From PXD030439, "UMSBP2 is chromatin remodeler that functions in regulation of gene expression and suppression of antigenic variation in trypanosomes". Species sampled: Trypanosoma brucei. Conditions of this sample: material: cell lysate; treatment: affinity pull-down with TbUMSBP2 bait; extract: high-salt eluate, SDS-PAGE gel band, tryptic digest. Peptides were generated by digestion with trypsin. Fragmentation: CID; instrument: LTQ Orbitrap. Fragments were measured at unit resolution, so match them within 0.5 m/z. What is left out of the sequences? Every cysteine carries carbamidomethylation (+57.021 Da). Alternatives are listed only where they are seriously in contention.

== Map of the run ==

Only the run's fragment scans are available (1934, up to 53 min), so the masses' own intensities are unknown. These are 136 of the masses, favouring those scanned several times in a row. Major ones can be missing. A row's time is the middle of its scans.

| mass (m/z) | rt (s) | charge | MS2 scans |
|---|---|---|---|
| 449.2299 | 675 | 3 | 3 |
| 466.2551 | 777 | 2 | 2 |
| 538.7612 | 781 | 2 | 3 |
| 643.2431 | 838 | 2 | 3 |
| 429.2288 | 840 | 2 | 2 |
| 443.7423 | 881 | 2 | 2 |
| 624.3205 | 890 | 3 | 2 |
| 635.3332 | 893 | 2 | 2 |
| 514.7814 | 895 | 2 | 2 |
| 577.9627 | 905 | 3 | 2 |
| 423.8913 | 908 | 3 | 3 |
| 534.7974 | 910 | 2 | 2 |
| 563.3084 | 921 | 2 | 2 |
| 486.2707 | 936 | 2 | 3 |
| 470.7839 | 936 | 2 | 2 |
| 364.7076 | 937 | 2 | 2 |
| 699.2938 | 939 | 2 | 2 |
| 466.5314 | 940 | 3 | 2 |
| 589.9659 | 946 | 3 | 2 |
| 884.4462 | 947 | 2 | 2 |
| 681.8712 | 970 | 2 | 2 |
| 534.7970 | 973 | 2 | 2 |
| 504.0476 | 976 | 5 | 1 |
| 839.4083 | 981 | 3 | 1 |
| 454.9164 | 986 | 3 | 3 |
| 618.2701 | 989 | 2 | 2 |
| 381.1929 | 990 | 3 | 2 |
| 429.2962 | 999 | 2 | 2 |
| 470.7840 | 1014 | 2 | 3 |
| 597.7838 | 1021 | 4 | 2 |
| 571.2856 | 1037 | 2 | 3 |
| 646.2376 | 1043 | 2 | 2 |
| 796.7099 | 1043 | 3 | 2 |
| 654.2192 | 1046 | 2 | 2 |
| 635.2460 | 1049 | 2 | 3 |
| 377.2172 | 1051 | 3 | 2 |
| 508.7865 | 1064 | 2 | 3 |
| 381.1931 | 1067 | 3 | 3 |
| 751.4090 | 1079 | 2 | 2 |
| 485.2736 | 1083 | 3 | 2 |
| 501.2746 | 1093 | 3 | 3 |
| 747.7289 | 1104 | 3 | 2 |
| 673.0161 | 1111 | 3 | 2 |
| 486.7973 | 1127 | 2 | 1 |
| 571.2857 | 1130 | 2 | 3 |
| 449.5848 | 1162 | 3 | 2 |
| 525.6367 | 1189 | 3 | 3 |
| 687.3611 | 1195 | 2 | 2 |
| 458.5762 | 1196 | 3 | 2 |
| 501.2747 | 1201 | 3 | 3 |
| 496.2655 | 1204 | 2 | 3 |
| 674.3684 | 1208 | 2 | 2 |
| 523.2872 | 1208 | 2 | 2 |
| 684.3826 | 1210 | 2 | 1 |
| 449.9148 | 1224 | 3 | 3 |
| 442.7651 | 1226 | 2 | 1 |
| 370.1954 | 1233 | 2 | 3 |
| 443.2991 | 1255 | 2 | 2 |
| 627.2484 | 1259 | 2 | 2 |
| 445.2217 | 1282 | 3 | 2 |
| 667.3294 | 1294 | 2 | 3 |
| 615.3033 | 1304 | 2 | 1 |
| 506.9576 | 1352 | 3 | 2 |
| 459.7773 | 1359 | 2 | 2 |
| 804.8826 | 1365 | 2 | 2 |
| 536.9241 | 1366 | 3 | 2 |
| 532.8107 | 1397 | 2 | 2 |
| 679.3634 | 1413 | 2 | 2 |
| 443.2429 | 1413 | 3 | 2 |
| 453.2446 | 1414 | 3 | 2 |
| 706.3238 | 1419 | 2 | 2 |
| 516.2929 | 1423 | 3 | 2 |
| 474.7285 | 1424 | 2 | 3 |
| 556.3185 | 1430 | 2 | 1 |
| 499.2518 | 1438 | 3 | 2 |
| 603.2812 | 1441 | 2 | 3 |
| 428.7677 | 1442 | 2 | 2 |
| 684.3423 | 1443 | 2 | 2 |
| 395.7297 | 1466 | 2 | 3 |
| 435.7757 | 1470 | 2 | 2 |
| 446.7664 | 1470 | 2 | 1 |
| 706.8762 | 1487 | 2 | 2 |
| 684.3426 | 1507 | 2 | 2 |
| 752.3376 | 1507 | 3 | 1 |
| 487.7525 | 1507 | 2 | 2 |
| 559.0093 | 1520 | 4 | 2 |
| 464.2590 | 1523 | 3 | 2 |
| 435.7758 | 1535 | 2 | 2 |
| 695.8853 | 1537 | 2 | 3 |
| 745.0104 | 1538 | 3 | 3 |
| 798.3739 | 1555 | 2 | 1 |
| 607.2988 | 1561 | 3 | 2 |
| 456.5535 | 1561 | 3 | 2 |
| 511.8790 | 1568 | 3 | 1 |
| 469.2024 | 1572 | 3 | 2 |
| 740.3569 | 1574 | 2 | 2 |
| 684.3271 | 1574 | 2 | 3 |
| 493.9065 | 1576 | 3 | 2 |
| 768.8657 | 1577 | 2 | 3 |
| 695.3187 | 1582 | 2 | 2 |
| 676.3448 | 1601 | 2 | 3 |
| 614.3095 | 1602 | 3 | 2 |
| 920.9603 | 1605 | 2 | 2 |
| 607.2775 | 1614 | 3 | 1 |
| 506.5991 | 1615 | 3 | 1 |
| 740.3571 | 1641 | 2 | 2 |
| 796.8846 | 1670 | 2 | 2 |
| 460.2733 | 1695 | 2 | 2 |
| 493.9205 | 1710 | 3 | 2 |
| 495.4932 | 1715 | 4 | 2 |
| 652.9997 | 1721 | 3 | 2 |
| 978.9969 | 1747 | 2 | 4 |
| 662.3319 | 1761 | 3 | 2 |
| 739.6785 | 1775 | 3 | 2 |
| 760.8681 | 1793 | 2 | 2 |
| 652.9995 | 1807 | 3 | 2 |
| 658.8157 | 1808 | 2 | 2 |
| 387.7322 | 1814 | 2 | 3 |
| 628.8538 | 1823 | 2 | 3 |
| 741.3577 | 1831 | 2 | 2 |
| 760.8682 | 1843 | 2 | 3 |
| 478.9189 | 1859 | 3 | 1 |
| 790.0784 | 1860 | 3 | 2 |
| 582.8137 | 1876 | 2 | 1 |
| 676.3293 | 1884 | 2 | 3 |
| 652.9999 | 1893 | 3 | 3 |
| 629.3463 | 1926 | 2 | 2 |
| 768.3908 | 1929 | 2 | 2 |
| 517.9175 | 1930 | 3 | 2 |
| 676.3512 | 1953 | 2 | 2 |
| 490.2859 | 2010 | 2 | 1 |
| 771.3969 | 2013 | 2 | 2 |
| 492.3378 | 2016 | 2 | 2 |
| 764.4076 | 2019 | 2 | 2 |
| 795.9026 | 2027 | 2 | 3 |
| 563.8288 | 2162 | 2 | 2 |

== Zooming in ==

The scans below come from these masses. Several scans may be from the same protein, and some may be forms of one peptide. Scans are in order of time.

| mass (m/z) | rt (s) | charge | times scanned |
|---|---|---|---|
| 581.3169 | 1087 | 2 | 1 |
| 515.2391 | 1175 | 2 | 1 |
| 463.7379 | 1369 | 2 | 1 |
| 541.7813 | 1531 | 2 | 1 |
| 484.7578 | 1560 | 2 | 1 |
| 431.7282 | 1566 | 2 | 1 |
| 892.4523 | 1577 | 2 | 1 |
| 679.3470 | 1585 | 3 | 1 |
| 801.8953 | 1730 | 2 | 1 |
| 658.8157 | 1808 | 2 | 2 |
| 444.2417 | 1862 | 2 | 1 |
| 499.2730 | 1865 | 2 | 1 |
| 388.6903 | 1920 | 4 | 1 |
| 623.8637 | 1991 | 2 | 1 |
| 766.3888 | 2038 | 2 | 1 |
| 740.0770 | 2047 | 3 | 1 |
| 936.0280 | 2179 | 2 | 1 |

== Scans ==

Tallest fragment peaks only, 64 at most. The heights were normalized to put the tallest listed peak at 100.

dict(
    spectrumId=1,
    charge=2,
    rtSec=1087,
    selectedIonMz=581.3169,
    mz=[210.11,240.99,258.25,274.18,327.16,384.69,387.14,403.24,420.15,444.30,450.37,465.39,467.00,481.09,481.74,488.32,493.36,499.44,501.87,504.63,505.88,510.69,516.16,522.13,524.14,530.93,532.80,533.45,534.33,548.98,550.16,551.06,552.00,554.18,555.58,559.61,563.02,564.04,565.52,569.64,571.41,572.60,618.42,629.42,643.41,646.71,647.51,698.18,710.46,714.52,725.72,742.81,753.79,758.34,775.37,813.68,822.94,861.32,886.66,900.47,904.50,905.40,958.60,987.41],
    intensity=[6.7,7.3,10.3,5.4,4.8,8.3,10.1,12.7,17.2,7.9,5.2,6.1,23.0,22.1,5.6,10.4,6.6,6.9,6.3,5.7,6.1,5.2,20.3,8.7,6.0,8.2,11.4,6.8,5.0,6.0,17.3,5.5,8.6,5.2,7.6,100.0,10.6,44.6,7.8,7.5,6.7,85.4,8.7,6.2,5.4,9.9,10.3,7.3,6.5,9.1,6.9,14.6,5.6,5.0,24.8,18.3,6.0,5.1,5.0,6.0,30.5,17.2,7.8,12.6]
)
Suggested sequence: TREELIASSR
Confidence in the match: 0.99
Could also be: none
Annotated peaks: 240.99: b2-NH3, 258.25: b2, 387.14: b3, 403.24: y4-NH3, 420.15: y4, 488.32: a4, 516.16: b4, 530.93: y9++, 572.60: p-H2O++, 758.34: y7-NH3, 775.37: y7, 813.68: b7, 900.47: b8, 904.50: y8, 905.40: y8 isotope, 987.41: b9

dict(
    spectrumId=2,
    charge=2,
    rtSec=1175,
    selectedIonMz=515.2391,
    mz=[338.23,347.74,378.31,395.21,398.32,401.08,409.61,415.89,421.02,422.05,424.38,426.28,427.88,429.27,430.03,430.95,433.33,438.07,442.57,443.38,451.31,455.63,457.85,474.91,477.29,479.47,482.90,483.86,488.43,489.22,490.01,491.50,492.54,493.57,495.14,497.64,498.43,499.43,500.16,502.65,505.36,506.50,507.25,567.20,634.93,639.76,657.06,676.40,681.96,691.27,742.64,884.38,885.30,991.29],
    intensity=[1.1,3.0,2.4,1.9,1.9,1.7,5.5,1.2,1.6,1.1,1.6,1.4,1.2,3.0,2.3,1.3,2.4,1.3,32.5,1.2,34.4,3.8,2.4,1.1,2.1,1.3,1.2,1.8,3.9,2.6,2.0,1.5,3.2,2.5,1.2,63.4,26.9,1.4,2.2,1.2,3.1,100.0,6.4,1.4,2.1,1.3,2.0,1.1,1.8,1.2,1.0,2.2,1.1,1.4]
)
Suggested sequence: no reliable match

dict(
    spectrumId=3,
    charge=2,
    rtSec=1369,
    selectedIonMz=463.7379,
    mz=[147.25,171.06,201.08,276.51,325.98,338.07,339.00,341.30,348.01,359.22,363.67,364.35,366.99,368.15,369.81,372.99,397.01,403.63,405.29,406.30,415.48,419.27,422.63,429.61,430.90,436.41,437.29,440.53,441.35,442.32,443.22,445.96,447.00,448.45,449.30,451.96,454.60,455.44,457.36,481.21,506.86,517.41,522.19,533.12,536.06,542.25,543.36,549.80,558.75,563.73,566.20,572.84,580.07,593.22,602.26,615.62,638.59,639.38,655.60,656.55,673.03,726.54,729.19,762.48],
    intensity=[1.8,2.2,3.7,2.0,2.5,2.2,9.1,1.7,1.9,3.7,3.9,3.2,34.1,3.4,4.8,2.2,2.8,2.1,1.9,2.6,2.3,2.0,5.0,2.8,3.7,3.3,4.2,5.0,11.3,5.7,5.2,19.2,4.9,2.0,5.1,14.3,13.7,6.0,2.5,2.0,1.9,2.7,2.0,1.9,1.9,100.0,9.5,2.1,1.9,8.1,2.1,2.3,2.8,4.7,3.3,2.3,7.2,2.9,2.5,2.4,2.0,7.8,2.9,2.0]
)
Suggested sequence: EAAITFM(+15.99)K
Confidence in the match: 0.98
Could also be: none
Annotated peaks: 201.08: b2, 441.35: y3, 454.60: p-H2O++, 542.25: y4, 543.36: y4 isotope, 726.54: y6

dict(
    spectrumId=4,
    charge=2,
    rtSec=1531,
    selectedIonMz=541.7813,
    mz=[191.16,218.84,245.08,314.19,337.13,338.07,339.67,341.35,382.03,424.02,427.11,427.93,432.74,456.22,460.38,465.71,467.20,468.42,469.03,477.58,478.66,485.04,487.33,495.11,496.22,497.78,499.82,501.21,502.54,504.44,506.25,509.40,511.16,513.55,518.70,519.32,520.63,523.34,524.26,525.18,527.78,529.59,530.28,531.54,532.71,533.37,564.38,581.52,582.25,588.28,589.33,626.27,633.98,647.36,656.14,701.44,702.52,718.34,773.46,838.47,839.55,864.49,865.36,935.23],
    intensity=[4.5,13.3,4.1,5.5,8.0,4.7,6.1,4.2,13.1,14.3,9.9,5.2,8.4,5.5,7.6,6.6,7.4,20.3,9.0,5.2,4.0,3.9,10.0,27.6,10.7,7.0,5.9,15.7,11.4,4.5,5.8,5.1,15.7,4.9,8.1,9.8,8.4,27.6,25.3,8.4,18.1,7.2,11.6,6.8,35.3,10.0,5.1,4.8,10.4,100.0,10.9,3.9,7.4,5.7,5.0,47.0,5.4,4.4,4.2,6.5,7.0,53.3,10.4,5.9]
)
Suggested sequence: AFYISPQEK
Confidence in the match: 0.99
Could also be: none
Annotated peaks: 191.16: a2, 218.84: b2, 382.03: b3, 432.74: y7++, 467.20: a4, 495.11: b4, 496.22: b4 isotope, 501.21: y4, 506.25: y8++, 532.71: p-H2O++, 564.38: b5-H2O, 582.25: b5, 588.28: y5, 589.33: y5 isotope, 701.44: y6, 702.52: y6 isotope, 864.49: y7, 865.36: y7 isotope

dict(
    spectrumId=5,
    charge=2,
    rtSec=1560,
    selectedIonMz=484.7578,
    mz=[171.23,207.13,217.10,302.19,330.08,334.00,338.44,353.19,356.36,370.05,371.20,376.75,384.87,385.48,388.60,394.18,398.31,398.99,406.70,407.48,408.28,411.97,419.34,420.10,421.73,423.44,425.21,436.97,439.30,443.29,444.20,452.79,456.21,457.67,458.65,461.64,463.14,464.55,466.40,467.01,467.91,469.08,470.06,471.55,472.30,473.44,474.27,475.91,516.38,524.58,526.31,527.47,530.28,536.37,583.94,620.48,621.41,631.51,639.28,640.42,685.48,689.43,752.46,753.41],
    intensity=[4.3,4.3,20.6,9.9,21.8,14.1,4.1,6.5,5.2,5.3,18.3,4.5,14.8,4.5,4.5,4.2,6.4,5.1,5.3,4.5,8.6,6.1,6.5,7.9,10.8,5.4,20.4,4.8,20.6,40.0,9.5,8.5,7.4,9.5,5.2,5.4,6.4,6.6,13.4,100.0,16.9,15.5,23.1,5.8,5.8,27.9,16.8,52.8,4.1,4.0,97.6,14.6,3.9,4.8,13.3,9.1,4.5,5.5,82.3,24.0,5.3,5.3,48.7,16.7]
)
Suggested sequence: TDILSTYR
Confidence in the match: 0.98
Could also be: none
Annotated peaks: 217.10: b2, 302.19: a3, 330.08: b3, 376.75: y6++, 425.21: b4-H2O or y7-H2O++, 439.30: y3, 443.29: b4, 444.20: b4 isotope, 475.91: p-H2O++, 526.31: y4, 527.47: y4 isotope, 530.28: b5, 639.28: y5, 640.42: y5 isotope, 752.46: y6, 753.41: y6 isotope

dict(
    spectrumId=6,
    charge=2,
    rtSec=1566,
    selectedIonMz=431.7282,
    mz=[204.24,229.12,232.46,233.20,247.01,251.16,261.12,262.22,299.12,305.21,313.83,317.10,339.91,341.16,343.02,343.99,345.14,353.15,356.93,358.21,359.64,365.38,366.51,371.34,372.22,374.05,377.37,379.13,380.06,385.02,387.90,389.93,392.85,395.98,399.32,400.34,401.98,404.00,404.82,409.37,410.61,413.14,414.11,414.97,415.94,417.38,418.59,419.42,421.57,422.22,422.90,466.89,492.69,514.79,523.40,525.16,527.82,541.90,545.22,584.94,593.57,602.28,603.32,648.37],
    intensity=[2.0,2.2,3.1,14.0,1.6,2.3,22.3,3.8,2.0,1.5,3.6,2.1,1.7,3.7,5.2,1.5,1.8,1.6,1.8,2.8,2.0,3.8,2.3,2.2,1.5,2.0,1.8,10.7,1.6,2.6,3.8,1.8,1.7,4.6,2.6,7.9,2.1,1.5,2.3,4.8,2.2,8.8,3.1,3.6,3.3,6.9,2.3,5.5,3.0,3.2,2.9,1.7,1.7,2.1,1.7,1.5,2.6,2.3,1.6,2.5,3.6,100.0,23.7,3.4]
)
Suggested sequence: YPPFPNK
Confidence in the match: 0.30
Could also be: another sequence or form, 0.70
Annotated peaks: 233.20: a2, 261.12: b2 or y2, 602.28: y5, 603.32: y5 isotope

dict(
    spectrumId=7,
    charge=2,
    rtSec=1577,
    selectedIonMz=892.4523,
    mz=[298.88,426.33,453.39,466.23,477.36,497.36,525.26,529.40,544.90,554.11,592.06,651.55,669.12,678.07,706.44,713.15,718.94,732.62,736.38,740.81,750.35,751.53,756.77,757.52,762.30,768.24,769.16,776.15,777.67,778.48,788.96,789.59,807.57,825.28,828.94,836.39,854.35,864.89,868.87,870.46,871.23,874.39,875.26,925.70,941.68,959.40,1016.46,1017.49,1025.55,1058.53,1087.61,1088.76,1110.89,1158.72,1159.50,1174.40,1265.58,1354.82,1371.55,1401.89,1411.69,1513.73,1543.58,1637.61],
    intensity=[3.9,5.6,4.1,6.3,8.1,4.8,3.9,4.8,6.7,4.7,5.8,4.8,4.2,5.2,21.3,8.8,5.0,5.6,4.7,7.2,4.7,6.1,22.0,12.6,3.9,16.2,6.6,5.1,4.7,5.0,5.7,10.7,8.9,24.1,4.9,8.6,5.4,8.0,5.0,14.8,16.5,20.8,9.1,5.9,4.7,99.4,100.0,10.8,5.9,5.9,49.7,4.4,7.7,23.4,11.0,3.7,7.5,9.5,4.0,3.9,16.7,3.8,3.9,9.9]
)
Suggested sequence: SAITGPVAAGPPECESIK
Confidence in the match: 0.90
Could also be: none
Annotated peaks: 678.07: y13++, 706.44: y14++, 750.35: b9-H2O, 756.77: y15++, 768.24: b9, 769.16: b9 isotope, 807.57: b10-H2O, 825.28: b10, 959.40: y8, 1016.46: y9, 1017.49: y9 isotope, 1087.61: y10, 1088.76: y10 isotope, 1158.72: y11, 1354.82: y13, 1411.69: y14, 1637.61: b17

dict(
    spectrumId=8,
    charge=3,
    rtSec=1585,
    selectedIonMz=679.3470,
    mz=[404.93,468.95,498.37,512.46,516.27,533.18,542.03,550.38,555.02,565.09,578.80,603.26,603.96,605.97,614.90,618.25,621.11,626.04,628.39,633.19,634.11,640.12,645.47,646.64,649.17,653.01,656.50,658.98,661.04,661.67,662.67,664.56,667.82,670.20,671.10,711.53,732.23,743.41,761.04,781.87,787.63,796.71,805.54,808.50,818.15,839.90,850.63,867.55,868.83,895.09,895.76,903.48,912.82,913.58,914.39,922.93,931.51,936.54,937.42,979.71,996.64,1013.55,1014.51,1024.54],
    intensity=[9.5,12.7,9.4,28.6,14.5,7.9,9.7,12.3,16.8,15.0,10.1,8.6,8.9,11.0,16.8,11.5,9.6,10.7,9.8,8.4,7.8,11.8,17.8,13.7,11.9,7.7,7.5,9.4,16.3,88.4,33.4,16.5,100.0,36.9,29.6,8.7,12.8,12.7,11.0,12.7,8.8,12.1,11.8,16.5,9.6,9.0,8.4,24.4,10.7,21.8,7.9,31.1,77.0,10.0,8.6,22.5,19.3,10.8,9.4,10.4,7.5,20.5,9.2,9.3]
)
Suggested sequence: LVTLYHNATSQYENVQR
Confidence in the match: 0.99
Could also be: none
Annotated peaks: 498.37: y4-H2O or b9-H2O++, 512.46: y8++, 516.27: y4, 614.90: b11++, 645.47: y5, 761.04: b13++, 805.54: y13++, 808.50: y6, 818.15: b14++, 867.55: b15++, 895.76: b8-NH3, 903.48: y15-H2O++, 912.82: y15++, 931.51: b16++, 936.54: y7, 996.64: b9-NH3, 1013.55: b9, 1014.51: b9 isotope

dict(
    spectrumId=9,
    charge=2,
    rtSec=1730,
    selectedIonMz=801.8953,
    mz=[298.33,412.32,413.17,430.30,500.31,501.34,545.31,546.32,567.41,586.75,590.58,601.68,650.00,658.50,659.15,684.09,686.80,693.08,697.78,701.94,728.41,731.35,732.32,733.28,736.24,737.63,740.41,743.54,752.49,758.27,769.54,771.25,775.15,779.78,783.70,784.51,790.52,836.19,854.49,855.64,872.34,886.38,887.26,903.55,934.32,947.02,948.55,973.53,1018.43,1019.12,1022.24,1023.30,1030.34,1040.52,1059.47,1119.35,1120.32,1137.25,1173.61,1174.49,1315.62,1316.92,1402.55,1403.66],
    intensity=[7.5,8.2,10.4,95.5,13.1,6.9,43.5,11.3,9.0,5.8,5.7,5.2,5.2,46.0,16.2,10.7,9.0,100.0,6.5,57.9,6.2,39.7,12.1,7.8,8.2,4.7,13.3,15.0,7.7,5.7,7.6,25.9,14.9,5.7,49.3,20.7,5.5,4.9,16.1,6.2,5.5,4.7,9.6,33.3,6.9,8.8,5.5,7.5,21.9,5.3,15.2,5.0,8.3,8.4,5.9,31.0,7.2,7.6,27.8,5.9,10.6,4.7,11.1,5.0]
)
Suggested sequence: VTSPVTDTAWDPTGR
Confidence in the match: 0.99
Could also be: none
Annotated peaks: 412.32: y4-H2O, 413.17: y4-NH3, 430.30: y4, 545.31: y5, 546.32: y5 isotope, 567.41: b6-H2O, 658.50: y12++, 693.08: y13-H2O++, 701.94: y13++, 731.35: y6, 732.32: y6 isotope, 743.54: y14-H2O++, 752.49: y14++, 854.49: b9-H2O, 855.64: b9-H2O isotope, 872.34: b9, 886.38: y8-NH3, 903.55: y8, 1018.43: y9, 1040.52: b10-H2O, 1119.35: y10, 1120.32: y10 isotope, 1173.61: b11, 1174.49: b11 isotope, 1315.62: y12, 1402.55: y13, 1403.66: y13 isotope

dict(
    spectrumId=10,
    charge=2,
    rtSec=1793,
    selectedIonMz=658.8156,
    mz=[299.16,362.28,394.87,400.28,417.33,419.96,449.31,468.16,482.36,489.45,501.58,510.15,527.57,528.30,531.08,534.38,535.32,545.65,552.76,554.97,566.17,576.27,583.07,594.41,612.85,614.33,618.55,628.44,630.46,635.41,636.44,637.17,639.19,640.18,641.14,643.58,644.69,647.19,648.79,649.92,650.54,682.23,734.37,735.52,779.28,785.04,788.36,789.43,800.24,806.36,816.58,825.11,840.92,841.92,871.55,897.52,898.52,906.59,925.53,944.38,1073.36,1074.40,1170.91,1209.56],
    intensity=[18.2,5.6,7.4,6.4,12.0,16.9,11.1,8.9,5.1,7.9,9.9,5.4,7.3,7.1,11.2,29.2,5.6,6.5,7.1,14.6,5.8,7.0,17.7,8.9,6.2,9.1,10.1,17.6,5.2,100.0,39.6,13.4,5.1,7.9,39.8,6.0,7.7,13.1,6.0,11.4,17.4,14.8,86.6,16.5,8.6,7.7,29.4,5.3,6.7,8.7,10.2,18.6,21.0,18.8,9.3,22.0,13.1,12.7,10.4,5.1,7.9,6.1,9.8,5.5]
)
Suggested sequence: no confident match

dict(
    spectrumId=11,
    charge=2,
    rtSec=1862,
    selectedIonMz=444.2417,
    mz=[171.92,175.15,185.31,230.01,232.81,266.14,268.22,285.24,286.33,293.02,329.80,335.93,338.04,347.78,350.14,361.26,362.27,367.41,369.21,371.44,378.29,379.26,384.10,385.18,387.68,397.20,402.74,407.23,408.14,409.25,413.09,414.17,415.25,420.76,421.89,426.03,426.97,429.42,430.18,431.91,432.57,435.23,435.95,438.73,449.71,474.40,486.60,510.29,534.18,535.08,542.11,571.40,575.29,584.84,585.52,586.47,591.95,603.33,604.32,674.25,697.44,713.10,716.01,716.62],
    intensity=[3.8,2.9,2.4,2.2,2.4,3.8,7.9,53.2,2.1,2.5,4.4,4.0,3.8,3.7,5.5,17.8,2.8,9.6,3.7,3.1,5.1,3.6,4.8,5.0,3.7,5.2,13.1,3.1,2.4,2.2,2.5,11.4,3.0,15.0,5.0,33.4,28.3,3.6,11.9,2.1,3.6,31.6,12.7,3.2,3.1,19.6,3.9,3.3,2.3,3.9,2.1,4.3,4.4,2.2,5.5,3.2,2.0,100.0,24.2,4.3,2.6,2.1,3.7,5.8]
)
Suggested sequence: NGIELWR
Confidence in the match: 0.99
Could also be: none
Annotated peaks: 175.15: y1, 268.22: b3-NH3, 285.24: b3, 361.26: y2, 362.27: y2 isotope, 397.20: b4-NH3, 414.17: b4, 415.25: b4 isotope, 435.23: p-H2O++, 474.40: y3, 510.29: b5-NH3, 603.33: y4, 604.32: y4 isotope

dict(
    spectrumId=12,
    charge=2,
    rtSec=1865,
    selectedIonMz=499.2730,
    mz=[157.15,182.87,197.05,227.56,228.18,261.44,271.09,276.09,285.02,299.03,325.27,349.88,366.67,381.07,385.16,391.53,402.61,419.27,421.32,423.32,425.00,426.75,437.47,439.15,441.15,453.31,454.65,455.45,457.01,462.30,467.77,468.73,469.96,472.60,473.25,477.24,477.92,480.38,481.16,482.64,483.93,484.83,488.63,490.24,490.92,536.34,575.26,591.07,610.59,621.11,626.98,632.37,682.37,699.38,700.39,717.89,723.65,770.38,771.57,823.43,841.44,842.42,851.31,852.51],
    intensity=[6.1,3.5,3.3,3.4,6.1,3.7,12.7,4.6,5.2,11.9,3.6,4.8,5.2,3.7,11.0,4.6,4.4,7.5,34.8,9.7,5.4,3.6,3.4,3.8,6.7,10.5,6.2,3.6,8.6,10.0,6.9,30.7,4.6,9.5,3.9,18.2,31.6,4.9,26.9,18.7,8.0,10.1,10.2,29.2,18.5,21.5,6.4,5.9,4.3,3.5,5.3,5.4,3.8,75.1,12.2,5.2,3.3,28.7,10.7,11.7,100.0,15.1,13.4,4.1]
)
Suggested sequence: GVAAYIFEK
Confidence in the match: 0.99
Could also be: none
Annotated peaks: 157.15: b2, 228.18: b3, 276.09: y2, 299.03: b4, 421.32: y7++, 423.32: y3, 462.30: b5, 490.24: p-H2O++, 536.34: y4, 575.26: b6, 682.37: y5-NH3, 699.38: y5, 700.39: y5 isotope, 770.38: y6, 771.57: y6 isotope, 823.43: y7-H2O or a8, 841.44: y7, 842.42: y7 isotope, 851.31: b8, 852.51: b8 isotope

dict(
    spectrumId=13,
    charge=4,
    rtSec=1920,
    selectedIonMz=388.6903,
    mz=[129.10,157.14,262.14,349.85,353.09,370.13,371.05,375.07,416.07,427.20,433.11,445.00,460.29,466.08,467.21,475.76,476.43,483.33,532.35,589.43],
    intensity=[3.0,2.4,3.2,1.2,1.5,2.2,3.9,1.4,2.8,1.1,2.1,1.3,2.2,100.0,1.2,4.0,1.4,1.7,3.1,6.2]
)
Suggested sequence: unassigned

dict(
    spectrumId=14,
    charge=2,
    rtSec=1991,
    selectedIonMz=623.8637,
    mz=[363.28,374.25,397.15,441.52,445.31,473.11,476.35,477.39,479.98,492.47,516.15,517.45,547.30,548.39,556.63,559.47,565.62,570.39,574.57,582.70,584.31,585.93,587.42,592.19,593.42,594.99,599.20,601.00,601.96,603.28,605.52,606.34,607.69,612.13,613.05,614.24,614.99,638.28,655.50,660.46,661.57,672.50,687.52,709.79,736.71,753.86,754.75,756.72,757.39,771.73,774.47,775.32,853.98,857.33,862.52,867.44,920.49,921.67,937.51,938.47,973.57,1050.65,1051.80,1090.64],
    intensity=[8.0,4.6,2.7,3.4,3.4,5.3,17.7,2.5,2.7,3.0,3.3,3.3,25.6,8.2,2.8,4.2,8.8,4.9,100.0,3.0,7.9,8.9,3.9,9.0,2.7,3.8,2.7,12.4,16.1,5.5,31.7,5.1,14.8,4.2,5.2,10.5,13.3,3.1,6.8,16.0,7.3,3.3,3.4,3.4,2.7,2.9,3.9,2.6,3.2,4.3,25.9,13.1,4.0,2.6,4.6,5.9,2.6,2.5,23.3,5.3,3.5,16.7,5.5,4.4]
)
Suggested sequence: VPLYNLALSTR
Confidence in the match: 0.99
Could also be: none
Annotated peaks: 363.28: y3, 445.31: a4, 476.35: y4, 477.39: y4 isotope, 547.30: y5, 548.39: y5 isotope, 570.39: b5-NH3, 574.57: y10++, 587.42: b5, 614.99: p-H2O++, 660.46: y6, 661.57: y6 isotope, 672.50: a6, 774.47: y7, 775.32: y7 isotope, 920.49: y8-NH3, 937.51: y8, 938.47: y8 isotope, 1050.65: y9, 1051.80: y9 isotope

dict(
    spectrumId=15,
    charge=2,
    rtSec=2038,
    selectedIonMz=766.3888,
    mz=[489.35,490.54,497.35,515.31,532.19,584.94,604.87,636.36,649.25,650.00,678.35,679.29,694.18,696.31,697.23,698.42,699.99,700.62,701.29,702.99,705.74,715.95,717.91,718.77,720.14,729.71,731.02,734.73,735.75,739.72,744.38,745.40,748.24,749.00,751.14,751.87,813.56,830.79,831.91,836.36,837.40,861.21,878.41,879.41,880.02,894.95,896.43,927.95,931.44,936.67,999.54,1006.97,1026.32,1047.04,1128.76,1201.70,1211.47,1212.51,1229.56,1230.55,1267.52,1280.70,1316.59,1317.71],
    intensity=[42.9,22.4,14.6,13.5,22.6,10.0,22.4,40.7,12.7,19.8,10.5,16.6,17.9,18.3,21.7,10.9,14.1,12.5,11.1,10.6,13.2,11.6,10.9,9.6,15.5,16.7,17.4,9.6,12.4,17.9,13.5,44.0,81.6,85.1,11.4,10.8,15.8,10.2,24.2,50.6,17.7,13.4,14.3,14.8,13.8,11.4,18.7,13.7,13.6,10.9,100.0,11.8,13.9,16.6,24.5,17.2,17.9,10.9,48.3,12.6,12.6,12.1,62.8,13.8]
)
Suggested sequence: TNSTEYSIFSVGVK
Confidence in the match: 0.99
Could also be: none
Annotated peaks: 489.35: y5, 515.31: b5-H2O, 636.36: y6, 678.35: b6-H2O, 679.29: b6-NH3, 696.31: b6, 715.95: y13++, 836.36: y8, 837.40: y8 isotope, 878.41: b8-H2O, 879.41: b8-NH3, 896.43: b8, 999.54: y9, 1128.76: y10, 1229.56: y11 or b11, 1316.59: y12, 1317.71: y12 isotope

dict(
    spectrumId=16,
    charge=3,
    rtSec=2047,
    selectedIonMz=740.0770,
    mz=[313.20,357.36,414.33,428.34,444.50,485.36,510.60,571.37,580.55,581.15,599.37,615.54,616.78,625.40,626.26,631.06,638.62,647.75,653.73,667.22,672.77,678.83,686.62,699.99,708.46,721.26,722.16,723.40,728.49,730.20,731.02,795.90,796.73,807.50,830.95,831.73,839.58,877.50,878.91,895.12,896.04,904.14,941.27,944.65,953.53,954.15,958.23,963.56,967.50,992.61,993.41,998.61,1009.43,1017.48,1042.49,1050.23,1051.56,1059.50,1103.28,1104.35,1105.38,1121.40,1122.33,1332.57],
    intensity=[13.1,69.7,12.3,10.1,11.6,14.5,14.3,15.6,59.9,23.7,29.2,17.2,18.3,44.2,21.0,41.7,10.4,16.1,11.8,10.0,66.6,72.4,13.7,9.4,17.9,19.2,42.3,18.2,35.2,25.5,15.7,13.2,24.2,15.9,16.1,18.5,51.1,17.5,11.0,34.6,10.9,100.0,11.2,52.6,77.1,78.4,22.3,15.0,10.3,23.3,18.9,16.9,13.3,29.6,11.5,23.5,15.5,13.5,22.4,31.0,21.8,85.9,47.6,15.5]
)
Suggested sequence: ALQVESNSETPVHSLVIPGLK
Confidence in the match: 0.99
Could also be: none
Annotated peaks: 313.20: b3, 414.33: y4, 580.55: y11++, 631.06: y12++, 678.83: y19+++, 795.90: y15++, 839.58: y16++, 904.14: y17++, 953.53: y18++, 963.56: y9, 1017.48: y19++, 1059.50: b10

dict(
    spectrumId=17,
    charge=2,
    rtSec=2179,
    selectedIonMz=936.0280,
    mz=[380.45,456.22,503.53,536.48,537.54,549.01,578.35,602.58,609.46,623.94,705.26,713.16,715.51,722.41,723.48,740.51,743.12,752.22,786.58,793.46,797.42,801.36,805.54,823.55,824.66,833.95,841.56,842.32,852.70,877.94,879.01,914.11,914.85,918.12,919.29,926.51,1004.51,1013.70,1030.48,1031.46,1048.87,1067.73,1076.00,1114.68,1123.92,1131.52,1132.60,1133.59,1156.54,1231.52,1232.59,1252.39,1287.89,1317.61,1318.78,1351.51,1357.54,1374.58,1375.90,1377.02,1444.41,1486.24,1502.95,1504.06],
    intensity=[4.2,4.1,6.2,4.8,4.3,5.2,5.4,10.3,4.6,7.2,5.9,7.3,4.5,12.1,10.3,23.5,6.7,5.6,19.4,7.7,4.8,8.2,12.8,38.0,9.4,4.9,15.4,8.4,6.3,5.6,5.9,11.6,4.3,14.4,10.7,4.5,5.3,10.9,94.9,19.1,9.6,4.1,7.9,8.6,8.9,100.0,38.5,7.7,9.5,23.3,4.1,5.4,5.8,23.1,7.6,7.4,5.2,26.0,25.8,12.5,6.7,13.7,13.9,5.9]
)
Suggested sequence: not identified

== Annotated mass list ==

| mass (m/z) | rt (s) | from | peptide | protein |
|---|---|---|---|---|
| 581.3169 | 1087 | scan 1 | TREELIASSR | Translation initiation factor, putative (Q57ZT3) |
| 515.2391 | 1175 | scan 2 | unassigned | - |
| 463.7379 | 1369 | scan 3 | EAAITFM(+15.99)K | 3B10.75 |
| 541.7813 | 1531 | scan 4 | AFYISPQEK | Translation initiation factor, putative (Q57ZT3) |
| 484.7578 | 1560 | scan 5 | TDILSTYR | Translation initiation factor, putative (Q57ZT3) |
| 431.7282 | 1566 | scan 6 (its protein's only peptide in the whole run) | YPPFPNK (only a guess) | DNA polymerase alpha catalytic subunit (P27727), if the peptide is right (rests on one peptide) |
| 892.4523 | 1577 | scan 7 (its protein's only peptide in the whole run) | SAITGPVAAGPPECESIK | Uncharacterized protein (Q380Y7) (rests on one peptide) |
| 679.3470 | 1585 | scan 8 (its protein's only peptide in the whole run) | LVTLYHNATSQYENVQR | Tb08.29H22.780 (rests on one peptide) |
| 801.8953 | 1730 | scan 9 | VTSPVTDTAWDPTGR | Translation initiation factor, putative (Q57ZT3) |
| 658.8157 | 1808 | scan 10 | unassigned | - |
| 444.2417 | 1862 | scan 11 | NGIELWR | 3B10.75 |
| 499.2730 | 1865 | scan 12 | GVAAYIFEK | 3B10.75 |
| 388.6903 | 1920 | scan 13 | unassigned | - |
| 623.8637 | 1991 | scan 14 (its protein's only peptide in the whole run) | VPLYNLALSTR | Tb05.3C6.330 (rests on one peptide) |
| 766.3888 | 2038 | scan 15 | TNSTEYSIFSVGVK | Translation initiation factor, putative (Q57ZT3) |
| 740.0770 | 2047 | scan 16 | ALQVESNSETPVHSLVIPGLK | Translation initiation factor, putative (Q57ZT3) |
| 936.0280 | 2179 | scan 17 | unassigned | - |

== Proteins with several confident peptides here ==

- Scans 1, 4, 5, 9, 15 and 16: 6 peptides of Translation initiation factor, putative (Tb05.26K5.1010, Q57ZT3). These scans cover residues 86-93, 237-245, 317-337, 409-422, 526-540 and 652-661 of its 696 residues.
- Scans 3, 11 and 12: 3 peptides of Retrotransposon hot spot (RHS) protein, putative (3B10.75, Q584N4). These scans cover residues 150-156, 209-217 and 232-239 of its 674 residues.